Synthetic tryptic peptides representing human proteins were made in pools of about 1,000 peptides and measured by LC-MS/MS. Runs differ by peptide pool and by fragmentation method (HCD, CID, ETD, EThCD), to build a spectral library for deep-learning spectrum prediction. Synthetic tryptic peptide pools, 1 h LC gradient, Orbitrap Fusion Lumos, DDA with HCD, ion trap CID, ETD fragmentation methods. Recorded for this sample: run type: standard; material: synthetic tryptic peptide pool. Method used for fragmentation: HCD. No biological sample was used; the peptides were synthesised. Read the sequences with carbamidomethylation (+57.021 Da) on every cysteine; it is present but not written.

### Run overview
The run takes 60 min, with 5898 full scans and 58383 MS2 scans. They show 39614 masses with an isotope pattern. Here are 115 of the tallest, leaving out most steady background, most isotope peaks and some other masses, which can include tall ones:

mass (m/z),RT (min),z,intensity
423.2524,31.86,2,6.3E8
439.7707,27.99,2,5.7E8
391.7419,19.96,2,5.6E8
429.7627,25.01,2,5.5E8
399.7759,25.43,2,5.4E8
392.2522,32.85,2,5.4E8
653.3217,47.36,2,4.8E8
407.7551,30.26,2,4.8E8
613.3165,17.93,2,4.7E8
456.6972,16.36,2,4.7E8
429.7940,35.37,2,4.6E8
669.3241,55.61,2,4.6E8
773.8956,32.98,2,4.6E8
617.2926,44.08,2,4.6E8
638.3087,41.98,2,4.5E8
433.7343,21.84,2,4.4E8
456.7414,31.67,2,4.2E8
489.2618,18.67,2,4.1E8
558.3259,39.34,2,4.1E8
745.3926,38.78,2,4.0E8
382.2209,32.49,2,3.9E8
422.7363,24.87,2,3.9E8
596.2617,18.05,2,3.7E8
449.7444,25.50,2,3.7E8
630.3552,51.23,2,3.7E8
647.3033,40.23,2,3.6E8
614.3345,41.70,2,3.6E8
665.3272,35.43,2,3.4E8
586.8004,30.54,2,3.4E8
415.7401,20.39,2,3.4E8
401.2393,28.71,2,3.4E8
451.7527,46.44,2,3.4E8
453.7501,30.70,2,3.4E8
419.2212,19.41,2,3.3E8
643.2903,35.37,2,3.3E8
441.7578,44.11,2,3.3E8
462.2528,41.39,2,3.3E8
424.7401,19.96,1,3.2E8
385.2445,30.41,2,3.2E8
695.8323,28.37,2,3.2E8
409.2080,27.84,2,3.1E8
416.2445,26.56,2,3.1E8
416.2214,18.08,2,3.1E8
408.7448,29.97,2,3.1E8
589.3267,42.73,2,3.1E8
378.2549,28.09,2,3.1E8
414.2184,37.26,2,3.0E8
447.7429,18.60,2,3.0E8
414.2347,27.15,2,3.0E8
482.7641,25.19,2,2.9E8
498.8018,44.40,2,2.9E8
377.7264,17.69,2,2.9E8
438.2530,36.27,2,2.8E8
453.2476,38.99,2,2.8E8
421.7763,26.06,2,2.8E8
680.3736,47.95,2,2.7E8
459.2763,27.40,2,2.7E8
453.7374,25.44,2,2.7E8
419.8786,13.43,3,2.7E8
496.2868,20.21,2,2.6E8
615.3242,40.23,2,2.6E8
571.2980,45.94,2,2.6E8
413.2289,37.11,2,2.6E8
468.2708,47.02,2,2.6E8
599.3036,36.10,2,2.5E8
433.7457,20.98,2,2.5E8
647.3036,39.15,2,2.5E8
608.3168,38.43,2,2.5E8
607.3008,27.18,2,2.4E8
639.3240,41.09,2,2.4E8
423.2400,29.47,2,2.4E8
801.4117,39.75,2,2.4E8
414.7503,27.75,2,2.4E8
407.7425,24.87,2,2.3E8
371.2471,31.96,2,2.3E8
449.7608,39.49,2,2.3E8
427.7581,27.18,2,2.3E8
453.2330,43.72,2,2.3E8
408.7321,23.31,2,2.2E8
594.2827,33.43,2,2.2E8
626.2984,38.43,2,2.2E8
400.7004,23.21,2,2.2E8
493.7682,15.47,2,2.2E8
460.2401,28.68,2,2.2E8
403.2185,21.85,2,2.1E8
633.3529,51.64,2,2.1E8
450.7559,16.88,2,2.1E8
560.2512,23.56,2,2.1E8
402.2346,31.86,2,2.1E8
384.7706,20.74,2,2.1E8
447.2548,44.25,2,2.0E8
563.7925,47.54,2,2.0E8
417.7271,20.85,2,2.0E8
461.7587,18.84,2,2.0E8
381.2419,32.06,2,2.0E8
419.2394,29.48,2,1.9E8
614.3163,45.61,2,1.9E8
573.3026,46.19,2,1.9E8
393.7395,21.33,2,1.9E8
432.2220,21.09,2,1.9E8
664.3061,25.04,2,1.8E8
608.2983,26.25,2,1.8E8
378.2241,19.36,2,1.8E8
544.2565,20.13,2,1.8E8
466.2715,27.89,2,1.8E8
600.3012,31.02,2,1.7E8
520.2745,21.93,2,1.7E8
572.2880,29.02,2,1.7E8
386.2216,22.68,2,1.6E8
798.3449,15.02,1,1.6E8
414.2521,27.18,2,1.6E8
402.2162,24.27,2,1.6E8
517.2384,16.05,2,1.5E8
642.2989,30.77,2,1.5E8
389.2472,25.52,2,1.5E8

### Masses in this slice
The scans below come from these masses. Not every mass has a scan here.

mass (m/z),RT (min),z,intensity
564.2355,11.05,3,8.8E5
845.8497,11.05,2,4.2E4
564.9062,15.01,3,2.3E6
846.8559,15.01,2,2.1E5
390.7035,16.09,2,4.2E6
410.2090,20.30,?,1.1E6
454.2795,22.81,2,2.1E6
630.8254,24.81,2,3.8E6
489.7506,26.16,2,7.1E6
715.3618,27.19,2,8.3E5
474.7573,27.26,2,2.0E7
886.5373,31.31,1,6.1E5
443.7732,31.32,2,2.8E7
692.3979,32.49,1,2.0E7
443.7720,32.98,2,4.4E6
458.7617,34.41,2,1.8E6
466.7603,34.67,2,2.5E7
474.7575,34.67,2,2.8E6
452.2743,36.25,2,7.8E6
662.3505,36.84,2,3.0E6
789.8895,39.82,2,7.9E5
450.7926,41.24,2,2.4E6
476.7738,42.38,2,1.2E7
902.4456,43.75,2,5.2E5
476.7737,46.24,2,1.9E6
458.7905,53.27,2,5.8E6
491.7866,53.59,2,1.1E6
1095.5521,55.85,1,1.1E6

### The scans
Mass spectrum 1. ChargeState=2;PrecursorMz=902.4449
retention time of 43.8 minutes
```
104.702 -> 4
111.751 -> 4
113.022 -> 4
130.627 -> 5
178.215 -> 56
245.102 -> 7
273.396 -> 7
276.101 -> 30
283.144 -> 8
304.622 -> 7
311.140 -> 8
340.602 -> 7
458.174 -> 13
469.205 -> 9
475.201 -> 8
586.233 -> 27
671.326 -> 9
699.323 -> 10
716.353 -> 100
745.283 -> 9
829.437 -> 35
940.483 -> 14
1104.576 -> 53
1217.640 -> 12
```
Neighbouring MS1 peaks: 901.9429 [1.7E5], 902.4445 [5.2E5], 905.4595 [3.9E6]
Candidate: FYM[+15.9949]QIFQLPNEQTK as its M+1 isotope
Confidence in the match: probable, 90%
Other candidates: n/a
Peak annotations:
y6	716.353
y9	1104.576
y7	829.437
int. M[+15.9949]Q	276.101
b4	586.233
y8-NH3	940.483
b3	458.174
y10	1217.640
b5	699.323
int. PNEQ	469.205
a5	671.326
b2	311.140
a2	283.144

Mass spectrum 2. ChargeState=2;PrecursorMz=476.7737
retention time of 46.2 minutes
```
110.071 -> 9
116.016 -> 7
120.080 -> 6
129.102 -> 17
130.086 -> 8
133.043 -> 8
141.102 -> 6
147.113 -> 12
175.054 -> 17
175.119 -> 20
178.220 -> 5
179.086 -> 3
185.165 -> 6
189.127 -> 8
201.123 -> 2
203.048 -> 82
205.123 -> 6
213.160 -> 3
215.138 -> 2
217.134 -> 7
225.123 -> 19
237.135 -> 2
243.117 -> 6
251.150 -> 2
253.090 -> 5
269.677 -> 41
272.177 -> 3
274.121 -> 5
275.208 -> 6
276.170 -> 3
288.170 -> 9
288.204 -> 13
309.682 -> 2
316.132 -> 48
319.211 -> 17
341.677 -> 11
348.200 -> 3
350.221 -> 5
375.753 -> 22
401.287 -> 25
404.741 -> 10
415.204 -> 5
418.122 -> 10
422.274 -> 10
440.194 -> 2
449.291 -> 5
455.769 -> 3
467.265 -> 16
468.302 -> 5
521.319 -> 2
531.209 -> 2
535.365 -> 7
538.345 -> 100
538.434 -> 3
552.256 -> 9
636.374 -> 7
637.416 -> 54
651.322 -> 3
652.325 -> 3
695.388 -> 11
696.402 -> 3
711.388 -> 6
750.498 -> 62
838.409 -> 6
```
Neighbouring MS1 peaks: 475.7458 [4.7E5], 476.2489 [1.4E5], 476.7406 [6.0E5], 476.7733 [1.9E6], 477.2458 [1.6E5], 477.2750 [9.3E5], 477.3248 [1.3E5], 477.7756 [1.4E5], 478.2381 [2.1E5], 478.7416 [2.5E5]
Candidate: [+42.0106]-CLVHILR
Confidence in the match: probable, 90%
Other candidates: n/a
Peak annotations:
y4	538.345
b1	203.048
y6	750.498
y5	637.416
b2	316.132
y4++	269.677
y3	401.287
y6++	375.753
y1	175.119
a1	175.054
y5++	319.211
y2	288.204
immonium H	110.071
b4	552.256
immonium C(cam)	133.043
int. LV-CO	185.165
b3	415.204
int. LVH	350.221
int. LV	213.160
int. VH	237.135
y4-NH3	521.319
int. HI	251.150

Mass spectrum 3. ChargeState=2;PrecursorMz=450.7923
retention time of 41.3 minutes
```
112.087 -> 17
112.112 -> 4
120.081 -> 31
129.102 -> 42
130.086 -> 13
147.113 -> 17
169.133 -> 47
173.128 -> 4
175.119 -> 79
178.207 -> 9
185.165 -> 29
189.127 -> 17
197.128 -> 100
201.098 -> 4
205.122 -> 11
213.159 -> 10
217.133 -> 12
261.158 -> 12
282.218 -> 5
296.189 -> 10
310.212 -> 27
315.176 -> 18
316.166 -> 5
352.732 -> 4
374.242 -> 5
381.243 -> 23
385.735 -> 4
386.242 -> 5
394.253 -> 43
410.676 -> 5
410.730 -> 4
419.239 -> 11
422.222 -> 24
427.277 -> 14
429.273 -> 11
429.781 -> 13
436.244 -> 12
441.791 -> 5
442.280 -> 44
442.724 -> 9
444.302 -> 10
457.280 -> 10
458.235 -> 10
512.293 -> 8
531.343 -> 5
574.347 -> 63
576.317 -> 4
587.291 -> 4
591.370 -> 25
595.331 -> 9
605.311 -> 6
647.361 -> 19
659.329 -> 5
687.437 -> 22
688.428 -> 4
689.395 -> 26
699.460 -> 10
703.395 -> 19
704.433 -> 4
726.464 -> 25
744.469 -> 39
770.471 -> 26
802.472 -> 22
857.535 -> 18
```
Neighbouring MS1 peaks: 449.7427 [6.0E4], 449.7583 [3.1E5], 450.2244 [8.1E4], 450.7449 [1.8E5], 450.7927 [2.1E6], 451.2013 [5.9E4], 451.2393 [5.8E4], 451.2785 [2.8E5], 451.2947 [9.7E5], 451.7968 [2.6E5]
Candidate: [+26.0157]-LGIFLRR
Confidence in the match: possible, 45%
Other candidates: n/a
Peak annotations:
b2	197.128
y1	175.119
y4-NH3	574.347
a2	169.133
parent-NH3++	442.280
immonium F	120.081
b3	310.212
b6	726.464
y4	591.370
y6++	381.243
y5-NH3	687.437
immonium R-NH3	112.087
y3-NH3	427.277
int. IF	261.158
b4	457.280
y4++	296.189
y3	444.302
a3	282.218
parent-H2O++	441.791
int. IFL	374.242
y5++	352.732
a1	112.112

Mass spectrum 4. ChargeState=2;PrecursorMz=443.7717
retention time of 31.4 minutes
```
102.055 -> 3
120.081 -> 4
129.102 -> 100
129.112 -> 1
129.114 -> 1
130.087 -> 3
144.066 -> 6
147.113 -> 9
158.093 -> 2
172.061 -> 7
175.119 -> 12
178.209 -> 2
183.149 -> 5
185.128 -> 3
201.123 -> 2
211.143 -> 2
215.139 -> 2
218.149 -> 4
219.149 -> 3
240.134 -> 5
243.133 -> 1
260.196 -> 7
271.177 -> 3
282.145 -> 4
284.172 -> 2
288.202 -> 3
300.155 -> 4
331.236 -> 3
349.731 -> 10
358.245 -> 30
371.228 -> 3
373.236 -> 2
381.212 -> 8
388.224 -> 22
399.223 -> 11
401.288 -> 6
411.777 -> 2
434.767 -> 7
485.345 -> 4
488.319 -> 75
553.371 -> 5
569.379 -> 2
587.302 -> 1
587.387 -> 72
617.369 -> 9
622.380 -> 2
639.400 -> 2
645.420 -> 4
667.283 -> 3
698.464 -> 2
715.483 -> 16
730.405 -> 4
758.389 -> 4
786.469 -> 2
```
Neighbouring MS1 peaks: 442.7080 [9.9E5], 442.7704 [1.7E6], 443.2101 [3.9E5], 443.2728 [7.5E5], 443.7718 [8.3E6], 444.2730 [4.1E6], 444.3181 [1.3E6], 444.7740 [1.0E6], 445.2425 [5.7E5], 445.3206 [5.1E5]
Candidate: [+42.0106]-EKVSLLR
Confidence in the match: probable, 85%
Other candidates: n/a
Peak annotations:
y4	488.319
y5	587.387
y6++	358.245
y6	715.483
y1	175.119
b3	399.223
y6-NH3++	349.731
b3-H2O	381.212
b1	172.061
parent-H2O++	434.767
y3	401.288
a1	144.066
b2-H2O	282.145
b2	300.155
a3	371.228
y2	288.202
immonium E	102.055
y2-NH3	271.177
int. SL	201.123
y5-H2O	569.379
y1-NH3	158.093
immonium R	129.114

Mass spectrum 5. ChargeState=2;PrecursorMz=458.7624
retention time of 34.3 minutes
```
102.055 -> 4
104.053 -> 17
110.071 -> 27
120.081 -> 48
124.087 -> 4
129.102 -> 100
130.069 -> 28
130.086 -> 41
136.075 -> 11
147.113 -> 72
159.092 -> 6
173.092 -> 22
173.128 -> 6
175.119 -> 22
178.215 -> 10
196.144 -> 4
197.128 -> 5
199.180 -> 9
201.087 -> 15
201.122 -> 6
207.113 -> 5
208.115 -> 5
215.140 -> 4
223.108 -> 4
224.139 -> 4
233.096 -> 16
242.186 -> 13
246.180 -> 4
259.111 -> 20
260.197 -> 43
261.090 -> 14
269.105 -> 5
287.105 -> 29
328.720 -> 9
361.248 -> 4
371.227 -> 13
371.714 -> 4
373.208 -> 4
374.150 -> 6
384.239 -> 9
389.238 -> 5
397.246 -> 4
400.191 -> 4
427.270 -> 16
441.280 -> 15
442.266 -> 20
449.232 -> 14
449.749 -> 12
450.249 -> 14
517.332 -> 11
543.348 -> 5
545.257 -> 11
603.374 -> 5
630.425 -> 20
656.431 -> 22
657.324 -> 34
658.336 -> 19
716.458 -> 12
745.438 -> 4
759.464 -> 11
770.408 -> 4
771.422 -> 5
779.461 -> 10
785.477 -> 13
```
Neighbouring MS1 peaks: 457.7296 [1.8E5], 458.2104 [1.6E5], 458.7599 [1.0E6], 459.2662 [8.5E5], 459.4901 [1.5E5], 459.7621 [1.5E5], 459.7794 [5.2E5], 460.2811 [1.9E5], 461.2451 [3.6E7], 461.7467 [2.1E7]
Candidate: [+26.0157]-MELKELK
Confidence in the match: possible, 55%
Other candidates: n/a
Peak annotations:
y1-H2O	129.102
y1	147.113
y2	260.197
y1-NH3	130.086
b5	657.324
b2	287.105
a1	130.069
y5	630.425
a2	259.111
immonium M	104.053
parent-NH3++	450.249
y3-H2O	371.227
y2-H2O	242.186
parent-H2O++	449.749
y6	759.464
y4	517.332
y3	389.238
y6-NH3++	371.714
b6	770.408
b3	400.191
immonium E	102.055

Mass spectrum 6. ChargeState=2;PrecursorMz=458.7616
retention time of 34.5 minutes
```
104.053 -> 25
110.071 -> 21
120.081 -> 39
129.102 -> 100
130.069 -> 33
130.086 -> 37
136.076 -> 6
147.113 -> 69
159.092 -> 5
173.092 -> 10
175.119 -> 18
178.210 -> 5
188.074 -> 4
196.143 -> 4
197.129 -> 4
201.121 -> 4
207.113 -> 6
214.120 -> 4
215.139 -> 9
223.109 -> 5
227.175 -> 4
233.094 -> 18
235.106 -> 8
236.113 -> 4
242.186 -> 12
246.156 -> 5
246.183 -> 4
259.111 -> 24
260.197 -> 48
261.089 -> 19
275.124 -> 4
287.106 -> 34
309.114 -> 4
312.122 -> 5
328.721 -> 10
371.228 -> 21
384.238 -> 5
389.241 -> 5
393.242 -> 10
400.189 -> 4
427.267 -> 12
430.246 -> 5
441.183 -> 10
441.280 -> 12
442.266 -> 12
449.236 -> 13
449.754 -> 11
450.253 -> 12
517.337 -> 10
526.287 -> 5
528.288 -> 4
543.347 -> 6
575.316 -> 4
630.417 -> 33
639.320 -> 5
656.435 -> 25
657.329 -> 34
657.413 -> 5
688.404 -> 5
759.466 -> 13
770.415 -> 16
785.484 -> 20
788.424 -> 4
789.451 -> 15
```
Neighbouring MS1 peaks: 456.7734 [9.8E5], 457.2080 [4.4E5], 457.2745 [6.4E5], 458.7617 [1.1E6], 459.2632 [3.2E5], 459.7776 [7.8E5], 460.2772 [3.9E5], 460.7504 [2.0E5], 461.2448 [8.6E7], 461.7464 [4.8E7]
Candidate: unknown

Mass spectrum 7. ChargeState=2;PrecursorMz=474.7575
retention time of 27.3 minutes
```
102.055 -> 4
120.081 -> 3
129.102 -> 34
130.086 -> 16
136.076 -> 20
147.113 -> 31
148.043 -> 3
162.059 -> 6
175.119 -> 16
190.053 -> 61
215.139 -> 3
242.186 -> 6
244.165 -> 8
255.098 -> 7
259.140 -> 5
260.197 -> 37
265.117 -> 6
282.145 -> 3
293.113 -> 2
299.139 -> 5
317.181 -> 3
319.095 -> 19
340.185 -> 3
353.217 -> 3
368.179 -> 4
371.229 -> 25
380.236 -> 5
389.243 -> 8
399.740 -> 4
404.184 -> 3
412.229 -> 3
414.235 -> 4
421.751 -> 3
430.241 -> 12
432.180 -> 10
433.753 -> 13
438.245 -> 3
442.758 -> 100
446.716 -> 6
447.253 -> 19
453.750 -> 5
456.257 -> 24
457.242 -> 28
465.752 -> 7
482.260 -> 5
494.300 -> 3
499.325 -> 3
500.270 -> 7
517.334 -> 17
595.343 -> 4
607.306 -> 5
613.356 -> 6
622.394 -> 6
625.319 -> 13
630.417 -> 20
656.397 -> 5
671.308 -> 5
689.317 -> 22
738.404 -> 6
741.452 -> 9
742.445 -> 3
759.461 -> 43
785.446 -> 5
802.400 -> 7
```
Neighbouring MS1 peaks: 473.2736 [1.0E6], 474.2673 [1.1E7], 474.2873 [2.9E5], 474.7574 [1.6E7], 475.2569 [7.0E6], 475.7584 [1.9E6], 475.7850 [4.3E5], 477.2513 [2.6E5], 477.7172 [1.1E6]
Candidate: [+42.0106]-M[+15.9949]ELKELK
Confidence in the match: probable, 90%
Other candidates: n/a
Peak annotations:
parent-CH4SO++	442.758
b1	190.053
y6	759.461
y2	260.197
y1-H2O	129.102
y1	147.113
y3-H2O	371.229
b5	689.317
y5	630.417
b2	319.095
y4	517.334
y1-NH3	130.086
b5-CH4SO	625.319
b3	432.180
y6-H2O	741.452
y3	389.243
int. ELKE	500.270
b2-CH4SO	255.098
parent-H2O++	465.752
b6	802.400
a1	162.059
y2-H2O	242.186
b6-CH4SO	738.404
y6++	380.236
b5-H2O	671.308
b3-CH4SO	368.179
immonium E	102.055
y4-H2O	499.325
a3	404.184

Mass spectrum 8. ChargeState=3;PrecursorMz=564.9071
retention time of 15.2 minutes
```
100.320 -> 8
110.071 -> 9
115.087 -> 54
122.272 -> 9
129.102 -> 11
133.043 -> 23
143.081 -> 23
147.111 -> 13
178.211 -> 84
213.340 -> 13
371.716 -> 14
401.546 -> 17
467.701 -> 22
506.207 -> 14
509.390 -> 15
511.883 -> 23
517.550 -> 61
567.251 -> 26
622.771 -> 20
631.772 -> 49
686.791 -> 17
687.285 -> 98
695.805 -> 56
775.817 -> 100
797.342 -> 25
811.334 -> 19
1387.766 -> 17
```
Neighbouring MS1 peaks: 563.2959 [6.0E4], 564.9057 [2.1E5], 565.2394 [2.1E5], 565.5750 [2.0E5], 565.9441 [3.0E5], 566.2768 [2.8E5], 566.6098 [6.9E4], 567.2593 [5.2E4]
Candidate: AACQEAQHYQDESR
Confidence in the match: confident, 99%
Other candidates: n/a
Peak annotations:
y12++	775.817
y11-NH3++	687.285
y12+++	517.550
y11++	695.805
a2	115.087
y10++	631.772
y9++	567.251
y6	797.342
b2	143.081
immonium C(cam)	133.043
y7++	467.701
y10-H2O++	622.771
y13++	811.334
y11-H2O++	686.791
immonium H	110.071

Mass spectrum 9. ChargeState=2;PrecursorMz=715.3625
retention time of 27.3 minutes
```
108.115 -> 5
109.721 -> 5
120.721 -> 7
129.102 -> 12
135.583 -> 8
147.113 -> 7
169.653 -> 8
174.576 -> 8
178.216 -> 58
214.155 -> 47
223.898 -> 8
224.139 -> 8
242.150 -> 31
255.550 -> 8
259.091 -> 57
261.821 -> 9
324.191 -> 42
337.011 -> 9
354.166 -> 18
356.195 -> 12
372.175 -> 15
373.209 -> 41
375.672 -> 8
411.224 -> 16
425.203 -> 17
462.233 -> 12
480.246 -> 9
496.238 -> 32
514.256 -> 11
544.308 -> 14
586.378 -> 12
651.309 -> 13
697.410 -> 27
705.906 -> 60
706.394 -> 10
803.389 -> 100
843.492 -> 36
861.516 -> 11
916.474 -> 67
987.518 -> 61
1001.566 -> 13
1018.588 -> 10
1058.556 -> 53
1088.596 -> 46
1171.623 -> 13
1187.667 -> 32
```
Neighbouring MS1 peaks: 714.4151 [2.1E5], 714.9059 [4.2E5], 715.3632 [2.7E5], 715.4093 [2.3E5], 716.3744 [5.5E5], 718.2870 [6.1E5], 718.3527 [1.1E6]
Candidate: EELAALSSQQPEK
Confidence in the match: confident, 99%
Other candidates: n/a
Peak annotations:
y7	803.389
y8	916.474
y9	987.518
b2	259.091
y10	1058.556
y3	373.209
b5-H2O	496.238
b3-H2O	354.166
b4-H2O	425.203
b3	372.175
y11	1171.623
y1-H2O	129.102
b5	514.256
y1	147.113

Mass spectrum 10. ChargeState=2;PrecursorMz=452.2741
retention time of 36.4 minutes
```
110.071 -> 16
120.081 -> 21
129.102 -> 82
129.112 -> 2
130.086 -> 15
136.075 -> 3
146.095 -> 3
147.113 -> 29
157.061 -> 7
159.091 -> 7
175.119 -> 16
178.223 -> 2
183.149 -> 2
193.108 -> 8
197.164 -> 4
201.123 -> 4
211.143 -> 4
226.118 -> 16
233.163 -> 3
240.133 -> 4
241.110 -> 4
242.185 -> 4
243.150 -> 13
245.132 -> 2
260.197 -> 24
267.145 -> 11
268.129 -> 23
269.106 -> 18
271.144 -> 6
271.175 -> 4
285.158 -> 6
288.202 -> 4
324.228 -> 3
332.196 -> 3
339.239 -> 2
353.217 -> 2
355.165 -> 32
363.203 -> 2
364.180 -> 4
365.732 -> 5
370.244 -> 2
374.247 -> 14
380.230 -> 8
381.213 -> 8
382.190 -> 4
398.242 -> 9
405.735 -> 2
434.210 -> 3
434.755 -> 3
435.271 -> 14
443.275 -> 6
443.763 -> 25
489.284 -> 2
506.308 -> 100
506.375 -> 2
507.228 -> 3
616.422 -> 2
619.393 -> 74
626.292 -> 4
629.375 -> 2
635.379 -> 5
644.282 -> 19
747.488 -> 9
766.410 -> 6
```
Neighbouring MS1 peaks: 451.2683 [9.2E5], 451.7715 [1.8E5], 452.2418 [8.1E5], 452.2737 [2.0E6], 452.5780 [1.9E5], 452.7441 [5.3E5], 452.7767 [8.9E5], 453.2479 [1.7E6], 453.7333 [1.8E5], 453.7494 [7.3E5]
Candidate: [+42.0106]-NKIAFLR
Confidence in the match: possible, 45%
Other candidates: [+42.0106]-NKIAFIR, possible, 45%
Mass alone cannot separate the I and L versions.
Peak annotations (first sequence):
y4	506.308
y5	619.393
parent-NH3++	443.763
b2-NH3	268.129
immonium F	120.081
y1	175.119
y6++	374.247
y3	435.271
b2-H2O	267.145
b3	398.242
y6	747.488
b3-NH3	381.213
b3-H2O	380.230
b1	157.061
b2	285.158
y6-NH3++	365.732
int. KI	242.185
y2-NH3	271.175
y2	288.202
int. IAF	332.196
y4-NH3	489.284
immonium R	129.112
a3	370.244

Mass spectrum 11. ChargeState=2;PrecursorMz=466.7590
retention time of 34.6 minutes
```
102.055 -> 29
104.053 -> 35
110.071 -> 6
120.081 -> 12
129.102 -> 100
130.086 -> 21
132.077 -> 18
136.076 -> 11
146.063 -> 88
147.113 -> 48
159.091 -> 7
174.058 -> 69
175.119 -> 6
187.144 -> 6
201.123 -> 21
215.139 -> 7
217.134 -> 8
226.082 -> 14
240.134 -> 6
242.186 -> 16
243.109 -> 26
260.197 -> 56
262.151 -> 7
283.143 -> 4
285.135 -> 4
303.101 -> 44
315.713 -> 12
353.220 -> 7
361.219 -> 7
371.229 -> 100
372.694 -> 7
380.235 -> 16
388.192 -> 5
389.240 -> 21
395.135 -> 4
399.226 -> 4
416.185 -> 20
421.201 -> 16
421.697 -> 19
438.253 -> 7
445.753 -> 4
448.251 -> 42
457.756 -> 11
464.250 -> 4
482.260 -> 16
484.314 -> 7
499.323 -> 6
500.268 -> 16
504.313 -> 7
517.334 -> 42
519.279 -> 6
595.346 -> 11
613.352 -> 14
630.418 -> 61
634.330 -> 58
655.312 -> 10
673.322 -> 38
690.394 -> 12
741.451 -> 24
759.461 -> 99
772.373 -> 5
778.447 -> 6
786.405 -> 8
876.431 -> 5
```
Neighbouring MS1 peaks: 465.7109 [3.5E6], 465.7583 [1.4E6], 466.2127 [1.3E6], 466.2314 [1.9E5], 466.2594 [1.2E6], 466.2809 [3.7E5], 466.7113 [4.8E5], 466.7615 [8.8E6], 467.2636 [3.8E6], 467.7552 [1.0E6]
Against scan 7, this peptide measures about 16.00 Da lighter. Recurring here: that scan's y1, y2, y3, y4, y5, y6 and y6++. Shifted by that mass: scan 7's b1 to 174.058, b2 to 303.101, b3 to 416.185, b5 to 673.322, b6 to 786.405.
Candidate: [+26.0157]-M[+15.9949]ELKELK
Confidence in the match: probable, 90%
Other candidates: n/a
Peak annotations:
y1-H2O	129.102
y3-H2O	371.229
y6	759.461
a1	146.063
b1	174.058
y5	630.418
y2	260.197
y1	147.113
b2	303.101
y4	517.334
b5	673.322
immonium M	104.053
immonium E	102.055
y6-H2O	741.451
y1-NH3	130.086
y3	389.240
b3	416.185
y6++	380.235
y2-H2O	242.186
int. ELKE	500.268
y5++	315.713
parent-H2O++	457.756
b5-H2O	655.312
b6	786.405
int. LKEL	484.314
y4-H2O	499.323
a3	388.192

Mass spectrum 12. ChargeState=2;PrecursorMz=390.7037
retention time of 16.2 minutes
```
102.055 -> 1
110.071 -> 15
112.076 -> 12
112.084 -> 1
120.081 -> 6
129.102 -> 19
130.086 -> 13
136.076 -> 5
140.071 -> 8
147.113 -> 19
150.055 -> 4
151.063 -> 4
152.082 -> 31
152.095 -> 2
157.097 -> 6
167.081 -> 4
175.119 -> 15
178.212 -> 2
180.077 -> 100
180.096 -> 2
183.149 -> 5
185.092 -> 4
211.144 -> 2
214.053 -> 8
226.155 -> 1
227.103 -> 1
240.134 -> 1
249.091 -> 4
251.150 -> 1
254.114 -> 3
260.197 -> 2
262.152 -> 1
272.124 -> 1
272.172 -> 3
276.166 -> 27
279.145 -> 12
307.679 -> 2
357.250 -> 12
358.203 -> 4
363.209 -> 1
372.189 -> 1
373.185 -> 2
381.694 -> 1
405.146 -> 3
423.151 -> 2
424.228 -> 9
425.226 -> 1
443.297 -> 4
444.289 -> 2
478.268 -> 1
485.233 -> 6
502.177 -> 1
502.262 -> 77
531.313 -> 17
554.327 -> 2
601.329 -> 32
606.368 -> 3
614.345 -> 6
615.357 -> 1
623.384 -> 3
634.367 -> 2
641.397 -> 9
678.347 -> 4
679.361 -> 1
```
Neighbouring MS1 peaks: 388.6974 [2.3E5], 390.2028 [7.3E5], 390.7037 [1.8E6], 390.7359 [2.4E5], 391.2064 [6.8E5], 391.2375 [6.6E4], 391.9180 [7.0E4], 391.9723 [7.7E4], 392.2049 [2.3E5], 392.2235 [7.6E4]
Candidate: TM[+15.9949]SSPIK as its M+1 isotope
Confidence in the match: probable, 90%
Other candidates: n/a
Peak annotations:
y1-H2O	129.102
y1	147.113
y5	531.313
y1-NH3	130.086
y3	357.250
b2-CH4SO	185.092
b2	249.091
y6	678.347
parent-CH4SO++	358.203
b4-H2O	405.146
y2	260.197
b4	423.151
parent-NH3++	381.694
b3-CH4SO	272.124

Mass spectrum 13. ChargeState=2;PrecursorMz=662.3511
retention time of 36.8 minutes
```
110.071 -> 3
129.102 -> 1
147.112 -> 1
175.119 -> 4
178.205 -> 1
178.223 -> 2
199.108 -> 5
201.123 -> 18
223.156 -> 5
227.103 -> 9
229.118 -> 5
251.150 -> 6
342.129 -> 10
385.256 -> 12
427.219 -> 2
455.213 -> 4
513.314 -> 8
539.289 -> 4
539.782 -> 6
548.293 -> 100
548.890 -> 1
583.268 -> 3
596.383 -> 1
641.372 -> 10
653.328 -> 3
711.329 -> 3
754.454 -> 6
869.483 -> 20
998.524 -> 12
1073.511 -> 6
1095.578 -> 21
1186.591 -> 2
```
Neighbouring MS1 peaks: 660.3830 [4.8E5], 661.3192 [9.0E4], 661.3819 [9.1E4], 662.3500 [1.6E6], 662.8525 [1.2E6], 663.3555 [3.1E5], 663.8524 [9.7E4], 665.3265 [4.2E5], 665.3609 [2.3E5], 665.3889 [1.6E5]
Candidate: DLPEDLQQPLR
Confidence in the match: confident, 99%
Other candidates: n/a
Peak annotations:
y9++	548.293
y9	1095.578
y7	869.483
a2	201.123
y3	385.256
y8	998.524
y5	641.372
int. PED	342.129
int. PE	227.103
y4	513.314
y6	754.454
y9-NH3++	539.782
int. PE-CO	199.108
b2	229.118
y9-H2O++	539.289
y1	175.119
b4	455.213
int. PEDLQQ	711.329
int. PEDLQ	583.268
a4	427.219

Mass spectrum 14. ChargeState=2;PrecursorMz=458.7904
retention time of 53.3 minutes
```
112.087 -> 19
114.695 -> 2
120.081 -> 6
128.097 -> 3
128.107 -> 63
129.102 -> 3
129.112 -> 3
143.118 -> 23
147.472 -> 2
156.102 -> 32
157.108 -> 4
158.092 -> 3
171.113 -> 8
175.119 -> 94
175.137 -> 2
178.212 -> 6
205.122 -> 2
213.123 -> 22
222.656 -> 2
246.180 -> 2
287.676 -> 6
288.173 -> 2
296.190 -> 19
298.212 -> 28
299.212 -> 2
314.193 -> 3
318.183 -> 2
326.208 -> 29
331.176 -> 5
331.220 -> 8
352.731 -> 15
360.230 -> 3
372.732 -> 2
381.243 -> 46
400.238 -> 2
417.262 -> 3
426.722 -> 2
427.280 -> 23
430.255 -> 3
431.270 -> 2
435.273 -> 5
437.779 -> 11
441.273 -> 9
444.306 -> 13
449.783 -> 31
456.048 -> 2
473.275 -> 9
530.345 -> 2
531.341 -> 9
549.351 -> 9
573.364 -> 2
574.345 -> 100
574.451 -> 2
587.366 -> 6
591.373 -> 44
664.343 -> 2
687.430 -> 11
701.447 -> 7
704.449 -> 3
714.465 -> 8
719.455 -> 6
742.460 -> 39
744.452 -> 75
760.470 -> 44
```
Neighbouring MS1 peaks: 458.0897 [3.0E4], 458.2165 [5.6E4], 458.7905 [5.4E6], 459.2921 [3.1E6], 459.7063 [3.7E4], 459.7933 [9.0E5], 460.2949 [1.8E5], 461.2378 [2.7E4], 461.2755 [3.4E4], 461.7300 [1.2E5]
Candidate: [+42.0106]-LGIFLRR
Confidence in the match: probable, 90%
Other candidates: n/a
Peak annotations:
y4-NH3	574.345
y1	175.119
y6-NH3	744.452
a1	128.107
y6++	381.243
y4	591.373
b6	742.460
b1	156.102
parent-H2O++	449.783
b3	326.208
a3	298.212
y3-NH3	427.280
int. GI-CO	143.118
b2	213.123
y4++	296.190
immonium R-NH3	112.087
y5++	352.731
y3	444.306
y5-NH3	687.430
b4	473.275
int. GI	171.113
y2	331.220
a6	714.465
immonium F	120.081
y4-NH3++	287.676
y1-H2O	157.108
y2-NH3	314.193
y1-NH3	158.092
int. FLR	417.262
immonium R	129.112
y4-H2O	573.364
y6-NH3++	372.732
int. IFLR	530.345
int. GIF	318.183

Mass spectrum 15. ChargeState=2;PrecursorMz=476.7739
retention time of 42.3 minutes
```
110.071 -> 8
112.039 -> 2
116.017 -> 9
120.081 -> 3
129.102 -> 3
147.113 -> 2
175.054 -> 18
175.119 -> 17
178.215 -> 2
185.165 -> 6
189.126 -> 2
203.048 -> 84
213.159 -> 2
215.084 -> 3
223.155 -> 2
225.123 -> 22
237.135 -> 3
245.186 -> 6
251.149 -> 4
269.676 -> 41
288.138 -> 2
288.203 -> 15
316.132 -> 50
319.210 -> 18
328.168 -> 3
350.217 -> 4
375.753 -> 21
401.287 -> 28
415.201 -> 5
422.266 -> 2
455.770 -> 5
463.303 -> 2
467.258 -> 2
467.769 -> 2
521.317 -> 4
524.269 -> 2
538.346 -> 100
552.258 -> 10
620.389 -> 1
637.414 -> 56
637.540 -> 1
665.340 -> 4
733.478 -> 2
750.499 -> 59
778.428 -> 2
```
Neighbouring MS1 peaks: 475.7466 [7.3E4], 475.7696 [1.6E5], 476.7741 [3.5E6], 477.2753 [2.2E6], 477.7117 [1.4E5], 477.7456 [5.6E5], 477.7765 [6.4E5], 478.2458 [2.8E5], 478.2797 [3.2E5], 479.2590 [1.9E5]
The same precursor as scan 2, but 4 min earlier. The peaks in common include that scan's y2, y3, y4, y4++, y5, y5++, y6 and y6++.
Candidate: [+42.0106]-CLVHILR
Confidence in the match: probable, 90%
Other candidates: n/a
Peak annotations:
y4	538.346
b1	203.048
y6	750.499
y5	637.414
b2	316.132
y4++	269.676
y3	401.287
y6++	375.753
y5++	319.210
a1	175.054
y1	175.119
y2	288.203
b4	552.258
immonium H	110.071
int. LV-CO	185.165
b3	415.201
y4-NH3	521.317
int. LVH	350.217
b5	665.340
int. HI	251.149
int. VH	237.135
int. LV	213.159
int. LVHI	463.303
b6	778.428
parent-H2O++	467.769
int. HI-CO	223.155
y6-NH3	733.478
a2	288.138
y5-NH3	620.389

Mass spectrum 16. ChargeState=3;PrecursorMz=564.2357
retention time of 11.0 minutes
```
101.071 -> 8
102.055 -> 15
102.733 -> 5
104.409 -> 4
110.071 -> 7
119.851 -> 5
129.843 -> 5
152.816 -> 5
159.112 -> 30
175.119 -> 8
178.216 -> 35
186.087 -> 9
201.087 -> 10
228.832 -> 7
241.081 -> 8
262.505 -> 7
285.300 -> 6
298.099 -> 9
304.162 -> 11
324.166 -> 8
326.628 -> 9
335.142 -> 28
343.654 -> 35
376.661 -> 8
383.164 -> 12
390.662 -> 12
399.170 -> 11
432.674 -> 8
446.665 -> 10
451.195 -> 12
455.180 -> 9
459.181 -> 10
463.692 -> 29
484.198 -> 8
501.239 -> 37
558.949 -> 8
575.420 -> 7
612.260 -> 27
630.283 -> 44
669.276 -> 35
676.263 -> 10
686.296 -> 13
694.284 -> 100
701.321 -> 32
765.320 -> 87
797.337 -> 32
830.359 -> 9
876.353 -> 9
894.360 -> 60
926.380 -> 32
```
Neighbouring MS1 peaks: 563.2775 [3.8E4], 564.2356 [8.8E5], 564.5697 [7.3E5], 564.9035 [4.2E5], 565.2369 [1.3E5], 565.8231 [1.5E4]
Candidate: SVHCQGQEAENM[+15.9949]ER
Confidence in the match: confident, 99%
Other candidates: n/a
Peak annotations:
y5	694.284
y6	765.320
y7	894.360
y5-CH4SO	630.283
y4-CH4SO	501.239
b6	669.276
b7	797.337
y6-CH4SO	701.321
b8	926.380
a2	159.112
b8++	463.692
b6++	335.142
b5	612.260
immonium E	102.055
b7-NH3++	390.662
y6++	383.164
y3	451.195
y2	304.162
b7++	399.170
int. EA	201.087
int. HC	298.099
int. QG	186.087
y7-CH4SO	830.359
b6-NH3++	326.628
b8-NH3++	455.180
y7-H2O	876.353
immonium Q	101.071
b4	484.198
y1	175.119
b3	324.166
immonium H	110.071

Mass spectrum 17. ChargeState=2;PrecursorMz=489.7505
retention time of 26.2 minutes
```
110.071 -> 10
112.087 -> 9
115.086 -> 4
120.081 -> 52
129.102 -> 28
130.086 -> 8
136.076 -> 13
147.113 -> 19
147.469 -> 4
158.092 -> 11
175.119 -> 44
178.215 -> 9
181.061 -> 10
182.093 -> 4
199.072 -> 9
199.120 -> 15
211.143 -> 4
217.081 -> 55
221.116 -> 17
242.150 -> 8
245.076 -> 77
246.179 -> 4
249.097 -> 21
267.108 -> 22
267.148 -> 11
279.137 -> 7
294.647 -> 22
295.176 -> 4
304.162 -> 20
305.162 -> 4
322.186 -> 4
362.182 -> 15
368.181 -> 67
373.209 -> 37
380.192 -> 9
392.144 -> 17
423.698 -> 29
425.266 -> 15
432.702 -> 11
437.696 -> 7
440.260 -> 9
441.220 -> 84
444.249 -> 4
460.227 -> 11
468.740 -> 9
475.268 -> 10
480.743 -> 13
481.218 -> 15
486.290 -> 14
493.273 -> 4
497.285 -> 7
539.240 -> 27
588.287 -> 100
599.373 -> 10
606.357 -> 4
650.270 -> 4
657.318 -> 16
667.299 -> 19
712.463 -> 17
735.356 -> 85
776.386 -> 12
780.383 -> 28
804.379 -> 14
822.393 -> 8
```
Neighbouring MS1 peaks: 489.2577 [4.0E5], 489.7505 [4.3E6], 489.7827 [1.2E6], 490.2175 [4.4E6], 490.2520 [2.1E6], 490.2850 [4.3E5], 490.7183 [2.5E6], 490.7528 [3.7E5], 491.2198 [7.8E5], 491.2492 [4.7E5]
Candidate: [+42.0106]-RLQGCFR
Confidence in the match: likely, 80%
Other candidates: n/a
Peak annotations:
immonium F	120.081
y1	175.119
y6	780.383
y4	539.240
y5	667.299
b5	657.318
b1	199.120
b6	804.379
parent-H2O++	480.743
a6	776.386
y1-NH3	158.092
b3	440.260
immonium R-NH3	112.087
b4	497.285
y5-NH3	650.270
y2-NH3	305.162
b2-NH3	295.176
y2	322.186

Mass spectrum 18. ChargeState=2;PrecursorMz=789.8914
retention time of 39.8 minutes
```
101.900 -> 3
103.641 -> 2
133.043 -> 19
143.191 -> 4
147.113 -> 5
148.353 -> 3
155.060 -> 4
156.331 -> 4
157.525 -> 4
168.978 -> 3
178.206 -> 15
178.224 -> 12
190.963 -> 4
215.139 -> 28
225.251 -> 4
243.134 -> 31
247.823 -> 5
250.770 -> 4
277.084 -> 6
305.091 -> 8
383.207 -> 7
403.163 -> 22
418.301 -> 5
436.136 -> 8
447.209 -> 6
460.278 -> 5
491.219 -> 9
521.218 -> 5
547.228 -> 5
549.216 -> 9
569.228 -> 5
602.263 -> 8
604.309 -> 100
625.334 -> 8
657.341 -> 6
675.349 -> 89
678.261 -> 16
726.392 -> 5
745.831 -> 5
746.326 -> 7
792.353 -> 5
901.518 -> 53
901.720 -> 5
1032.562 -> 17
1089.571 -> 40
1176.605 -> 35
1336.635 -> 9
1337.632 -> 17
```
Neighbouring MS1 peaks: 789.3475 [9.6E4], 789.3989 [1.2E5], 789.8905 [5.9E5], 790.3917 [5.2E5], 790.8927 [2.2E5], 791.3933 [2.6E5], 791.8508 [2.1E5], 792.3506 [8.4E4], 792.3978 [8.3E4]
Candidate: LECSGMIIAPCSLK
Confidence in the match: confident, 99%
Other candidates: n/a
Peak annotations:
y5	604.309
y6	675.349
y8	901.518
y10	1089.571
y11	1176.605
b2	243.134
a2	215.139
b3	403.163
immonium C(cam)	133.043
y9	1032.562
b6	678.261
y12	1336.635
int. CSG	305.091
y6-H2O	657.341
y1	147.113
b5	547.228

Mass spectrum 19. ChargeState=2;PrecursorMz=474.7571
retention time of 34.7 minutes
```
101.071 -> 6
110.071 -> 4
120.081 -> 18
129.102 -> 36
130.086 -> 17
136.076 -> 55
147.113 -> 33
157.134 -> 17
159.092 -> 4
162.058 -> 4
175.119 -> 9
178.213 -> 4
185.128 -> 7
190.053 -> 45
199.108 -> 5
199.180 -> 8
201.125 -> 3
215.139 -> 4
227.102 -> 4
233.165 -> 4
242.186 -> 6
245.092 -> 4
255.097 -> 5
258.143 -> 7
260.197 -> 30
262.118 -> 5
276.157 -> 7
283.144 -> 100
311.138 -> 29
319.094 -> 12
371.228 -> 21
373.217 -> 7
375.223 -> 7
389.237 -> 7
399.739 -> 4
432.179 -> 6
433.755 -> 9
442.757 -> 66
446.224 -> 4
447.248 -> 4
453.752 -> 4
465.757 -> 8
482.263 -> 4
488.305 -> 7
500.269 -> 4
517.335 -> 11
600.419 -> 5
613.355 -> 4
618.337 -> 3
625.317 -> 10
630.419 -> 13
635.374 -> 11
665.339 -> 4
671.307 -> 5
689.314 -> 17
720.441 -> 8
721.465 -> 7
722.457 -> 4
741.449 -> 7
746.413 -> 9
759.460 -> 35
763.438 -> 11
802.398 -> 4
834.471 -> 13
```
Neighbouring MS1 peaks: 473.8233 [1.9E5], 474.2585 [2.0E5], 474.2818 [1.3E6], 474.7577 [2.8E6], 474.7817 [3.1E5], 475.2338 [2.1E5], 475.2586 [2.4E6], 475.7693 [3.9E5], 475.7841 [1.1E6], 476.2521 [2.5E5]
Same precursor as scan 7, but 7 min later. Recurring here: that scan's b5, b6, y1, y2, y3, y4, y5 and y6.
Candidate: [+42.0106]-M[+15.9949]ELKELK
Confidence in the match: probable, 90%
Other candidates: n/a
Peak annotations:
parent-CH4SO++	442.757
b1	190.053
y1-H2O	129.102
y6	759.460
y1	147.113
y2	260.197
y3-H2O	371.228
y1-NH3	130.086
b5	689.314
y5	630.419
b2	319.094
y4	517.335
b5-CH4SO	625.317
parent-H2O++	465.757
y6-H2O	741.449
y3	389.237
y2-H2O	242.186
b3	432.179
b2-CH4SO	255.097
b5-H2O	671.307
int. ELKE	500.269
b6	802.398
a1	162.058

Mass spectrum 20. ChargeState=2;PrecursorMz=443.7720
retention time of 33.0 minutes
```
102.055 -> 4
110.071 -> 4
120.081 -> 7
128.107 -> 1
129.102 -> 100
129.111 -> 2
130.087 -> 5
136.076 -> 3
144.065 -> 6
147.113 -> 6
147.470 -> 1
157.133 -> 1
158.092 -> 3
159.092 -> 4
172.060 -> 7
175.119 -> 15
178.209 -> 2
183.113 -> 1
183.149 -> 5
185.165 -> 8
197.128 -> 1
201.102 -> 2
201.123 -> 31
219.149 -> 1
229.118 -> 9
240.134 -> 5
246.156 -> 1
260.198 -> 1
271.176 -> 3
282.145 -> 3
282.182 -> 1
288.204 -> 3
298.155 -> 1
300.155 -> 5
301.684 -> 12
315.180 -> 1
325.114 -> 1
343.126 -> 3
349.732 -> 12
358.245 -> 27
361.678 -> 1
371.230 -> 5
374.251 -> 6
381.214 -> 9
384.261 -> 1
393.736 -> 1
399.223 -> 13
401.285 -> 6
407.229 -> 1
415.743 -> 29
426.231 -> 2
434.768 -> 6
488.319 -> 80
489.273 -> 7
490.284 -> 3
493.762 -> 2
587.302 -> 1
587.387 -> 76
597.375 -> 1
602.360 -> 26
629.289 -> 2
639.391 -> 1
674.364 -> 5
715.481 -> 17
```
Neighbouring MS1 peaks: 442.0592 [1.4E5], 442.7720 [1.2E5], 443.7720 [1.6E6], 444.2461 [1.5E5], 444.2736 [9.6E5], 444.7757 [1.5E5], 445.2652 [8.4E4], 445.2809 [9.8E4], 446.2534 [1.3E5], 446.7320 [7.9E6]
The same precursor as scan 4, but 2 min later. The peaks in common include that scan's b3, y1, y2, y3, y4, y5, y6 and y6++.
Candidate: [+42.0106]-EKVSLLR
Confidence in the match: probable, 90%
Other candidates: n/a
Peak annotations:
y4	488.319
y5	587.387
int. SL	201.123
y6++	358.245
y6	715.481
y1	175.119
b3	399.223
y6-NH3++	349.732
b3-H2O	381.214
b1	172.060
y3	401.285
parent-H2O++	434.768
a1	144.065
b2	300.155
a3	371.230
immonium E	102.055
y2	288.204
y2-NH3	271.176
y1-NH3	158.092
b2-H2O	282.145
int. SL-H2O	183.113
y3-NH3	384.261

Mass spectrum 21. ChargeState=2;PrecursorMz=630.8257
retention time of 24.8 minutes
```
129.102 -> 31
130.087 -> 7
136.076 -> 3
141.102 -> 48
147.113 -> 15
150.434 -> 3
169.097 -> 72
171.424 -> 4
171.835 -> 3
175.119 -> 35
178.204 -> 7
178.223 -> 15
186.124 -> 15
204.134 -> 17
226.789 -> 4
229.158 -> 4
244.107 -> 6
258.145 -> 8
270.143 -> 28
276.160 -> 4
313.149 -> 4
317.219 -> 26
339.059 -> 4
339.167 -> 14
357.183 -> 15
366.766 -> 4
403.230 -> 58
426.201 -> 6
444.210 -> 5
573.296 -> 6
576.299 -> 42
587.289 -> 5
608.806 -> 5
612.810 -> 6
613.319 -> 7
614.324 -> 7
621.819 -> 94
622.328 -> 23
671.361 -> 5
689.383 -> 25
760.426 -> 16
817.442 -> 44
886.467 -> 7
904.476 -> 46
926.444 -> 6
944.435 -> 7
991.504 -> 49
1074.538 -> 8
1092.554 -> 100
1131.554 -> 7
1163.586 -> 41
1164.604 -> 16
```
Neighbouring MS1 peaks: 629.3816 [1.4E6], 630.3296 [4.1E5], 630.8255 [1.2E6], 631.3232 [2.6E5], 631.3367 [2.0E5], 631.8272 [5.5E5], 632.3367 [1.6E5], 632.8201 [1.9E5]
Candidate: PATSSGALGSDLGK
Confidence in the match: probable, 90%
Other candidates: n/a
Peak annotations:
y12	1092.554
parent-H2O++	621.819
b2	169.097
y11	991.504
a2	141.102
y10	904.476
y9	817.442
y6	576.299
y13	1163.586
y1-H2O	129.102
b3	270.143
y3	317.219
y7	689.383
y2	204.134
y8	760.426
y2-H2O	186.124
y1	147.113
b4-H2O	339.167
y12-H2O	1074.538
int. LGS	258.145
y10-H2O	886.467
y1-NH3	130.087
b11	944.435
b5-H2O	426.201
y13-H2O++	573.296
b5	444.210

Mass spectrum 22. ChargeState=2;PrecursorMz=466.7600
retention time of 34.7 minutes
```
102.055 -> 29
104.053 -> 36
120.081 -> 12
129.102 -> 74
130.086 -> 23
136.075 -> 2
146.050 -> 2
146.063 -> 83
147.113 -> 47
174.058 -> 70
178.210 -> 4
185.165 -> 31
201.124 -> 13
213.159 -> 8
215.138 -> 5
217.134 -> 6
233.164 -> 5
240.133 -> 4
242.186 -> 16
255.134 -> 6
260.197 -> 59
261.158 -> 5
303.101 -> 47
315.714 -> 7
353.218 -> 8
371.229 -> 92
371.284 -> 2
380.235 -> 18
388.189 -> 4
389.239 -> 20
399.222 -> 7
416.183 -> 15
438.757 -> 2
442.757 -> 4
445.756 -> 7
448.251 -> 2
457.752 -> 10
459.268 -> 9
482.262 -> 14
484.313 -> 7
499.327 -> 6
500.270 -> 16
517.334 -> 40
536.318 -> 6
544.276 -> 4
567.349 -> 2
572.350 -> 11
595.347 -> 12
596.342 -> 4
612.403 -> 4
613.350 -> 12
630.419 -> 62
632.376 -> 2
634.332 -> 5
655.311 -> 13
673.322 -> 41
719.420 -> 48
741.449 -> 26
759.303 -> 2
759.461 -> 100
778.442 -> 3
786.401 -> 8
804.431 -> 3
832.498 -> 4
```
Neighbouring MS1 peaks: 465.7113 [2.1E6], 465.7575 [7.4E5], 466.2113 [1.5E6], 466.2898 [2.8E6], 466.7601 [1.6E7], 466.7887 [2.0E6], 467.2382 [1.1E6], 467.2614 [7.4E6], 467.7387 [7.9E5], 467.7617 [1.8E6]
Relative to scan 19, the neutral mass is about 15.99 Da lighter. Recurring here: that scan's y1, y2, y3, y4, y5 and y6. Moved by the same mass: that scan's b1 to 174.058, b2 to 303.101, b3 to 416.183, b5 to 673.322, b6 to 786.401.
Candidate: [+42.0106]-MELKELK
Confidence in the match: probable, 90%
Other candidates: n/a
Peak annotations:
y6	759.461
y3-H2O	371.229
a1	146.063
y1-H2O	129.102
b1	174.058
y5	630.419
y2	260.197
b2	303.101
y1	147.113
b5	673.322
y4	517.334
immonium M	104.053
immonium E	102.055
y6-H2O	741.449
y1-NH3	130.086
y3	389.239
y6++	380.235
y2-H2O	242.186
int. ELKE	500.270
b3	416.183
b5-H2O	655.311
parent-H2O++	457.752
b6	786.401
y5++	315.714
int. LKEL	484.313
y4-H2O	499.327
a3	388.189
y5-H2O	612.403
b4	544.276

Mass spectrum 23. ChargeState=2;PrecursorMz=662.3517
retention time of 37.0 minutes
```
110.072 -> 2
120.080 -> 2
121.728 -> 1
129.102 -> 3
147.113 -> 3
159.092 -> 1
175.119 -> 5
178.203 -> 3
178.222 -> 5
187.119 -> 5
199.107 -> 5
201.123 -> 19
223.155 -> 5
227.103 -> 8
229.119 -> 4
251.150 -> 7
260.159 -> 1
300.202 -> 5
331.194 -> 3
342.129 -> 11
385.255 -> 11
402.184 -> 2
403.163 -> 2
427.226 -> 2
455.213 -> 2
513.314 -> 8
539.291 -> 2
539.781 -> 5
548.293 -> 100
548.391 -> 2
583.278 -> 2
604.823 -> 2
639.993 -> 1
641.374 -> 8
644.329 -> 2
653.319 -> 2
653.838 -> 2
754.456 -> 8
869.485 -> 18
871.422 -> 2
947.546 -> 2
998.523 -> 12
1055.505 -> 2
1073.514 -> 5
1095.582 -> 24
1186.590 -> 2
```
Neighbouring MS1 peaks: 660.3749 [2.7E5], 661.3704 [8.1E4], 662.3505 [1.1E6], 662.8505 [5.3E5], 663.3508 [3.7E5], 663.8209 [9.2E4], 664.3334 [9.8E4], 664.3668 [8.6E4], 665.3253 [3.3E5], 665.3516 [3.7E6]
Same precursor as scan 13 and at about the same time. Recurring here: that scan's y3, y4, y5, y6, y7, y8, y9 and y9++.
Candidate: DLPEDLQQPLR
Confidence in the match: confident, 99%
Other candidates: n/a
Peak annotations:
y9++	548.293
y9	1095.582
a2	201.123
y7	869.485
y8	998.523
int. PED	342.129
y3	385.255
int. PE	227.103
y4	513.314
y5	641.374
y6	754.456
y9-NH3++	539.781
int. PE-CO	199.107
y1	175.119
b2	229.119
y9-H2O++	539.291
b4	455.213
parent-NH3++	653.838

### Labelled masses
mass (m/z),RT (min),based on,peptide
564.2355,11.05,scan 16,SVHCQGQEAENM[+15.9949]ER
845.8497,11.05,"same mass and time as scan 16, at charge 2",SVHCQGQEAENM[+15.9949]ER
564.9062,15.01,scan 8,AACQEAQHYQDESR
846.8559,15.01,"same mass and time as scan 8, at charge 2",AACQEAQHYQDESR
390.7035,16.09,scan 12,TM[+15.9949]SSPIK as its M+1 isotope
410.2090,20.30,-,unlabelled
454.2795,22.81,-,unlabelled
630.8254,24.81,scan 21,PATSSGALGSDLGK
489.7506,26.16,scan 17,[+42.0106]-RLQGCFR (uncertain)
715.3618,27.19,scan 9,EELAALSSQQPEK
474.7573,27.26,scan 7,[+42.0106]-M[+15.9949]ELKELK
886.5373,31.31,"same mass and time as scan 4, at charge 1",[+42.0106]-EKVSLLR
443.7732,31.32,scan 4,[+42.0106]-EKVSLLR
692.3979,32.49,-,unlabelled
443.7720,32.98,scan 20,[+42.0106]-EKVSLLR
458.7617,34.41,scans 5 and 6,[+26.0157]-MELKELK (uncertain)
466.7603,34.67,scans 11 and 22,[+26.0157]-M[+15.9949]ELKELK
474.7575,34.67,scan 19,[+42.0106]-M[+15.9949]ELKELK
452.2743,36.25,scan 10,[+42.0106]-NKIAFLR (I or L uncertain)
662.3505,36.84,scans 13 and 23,DLPEDLQQPLR
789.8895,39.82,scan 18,LECSGMIIAPCSLK
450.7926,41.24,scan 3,[+26.0157]-LGIFLRR (only a guess)
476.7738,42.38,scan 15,[+42.0106]-CLVHILR
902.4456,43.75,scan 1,FYM[+15.9949]QIFQLPNEQTK as its M+1 isotope
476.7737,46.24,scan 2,[+42.0106]-CLVHILR
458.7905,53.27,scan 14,[+42.0106]-LGIFLRR
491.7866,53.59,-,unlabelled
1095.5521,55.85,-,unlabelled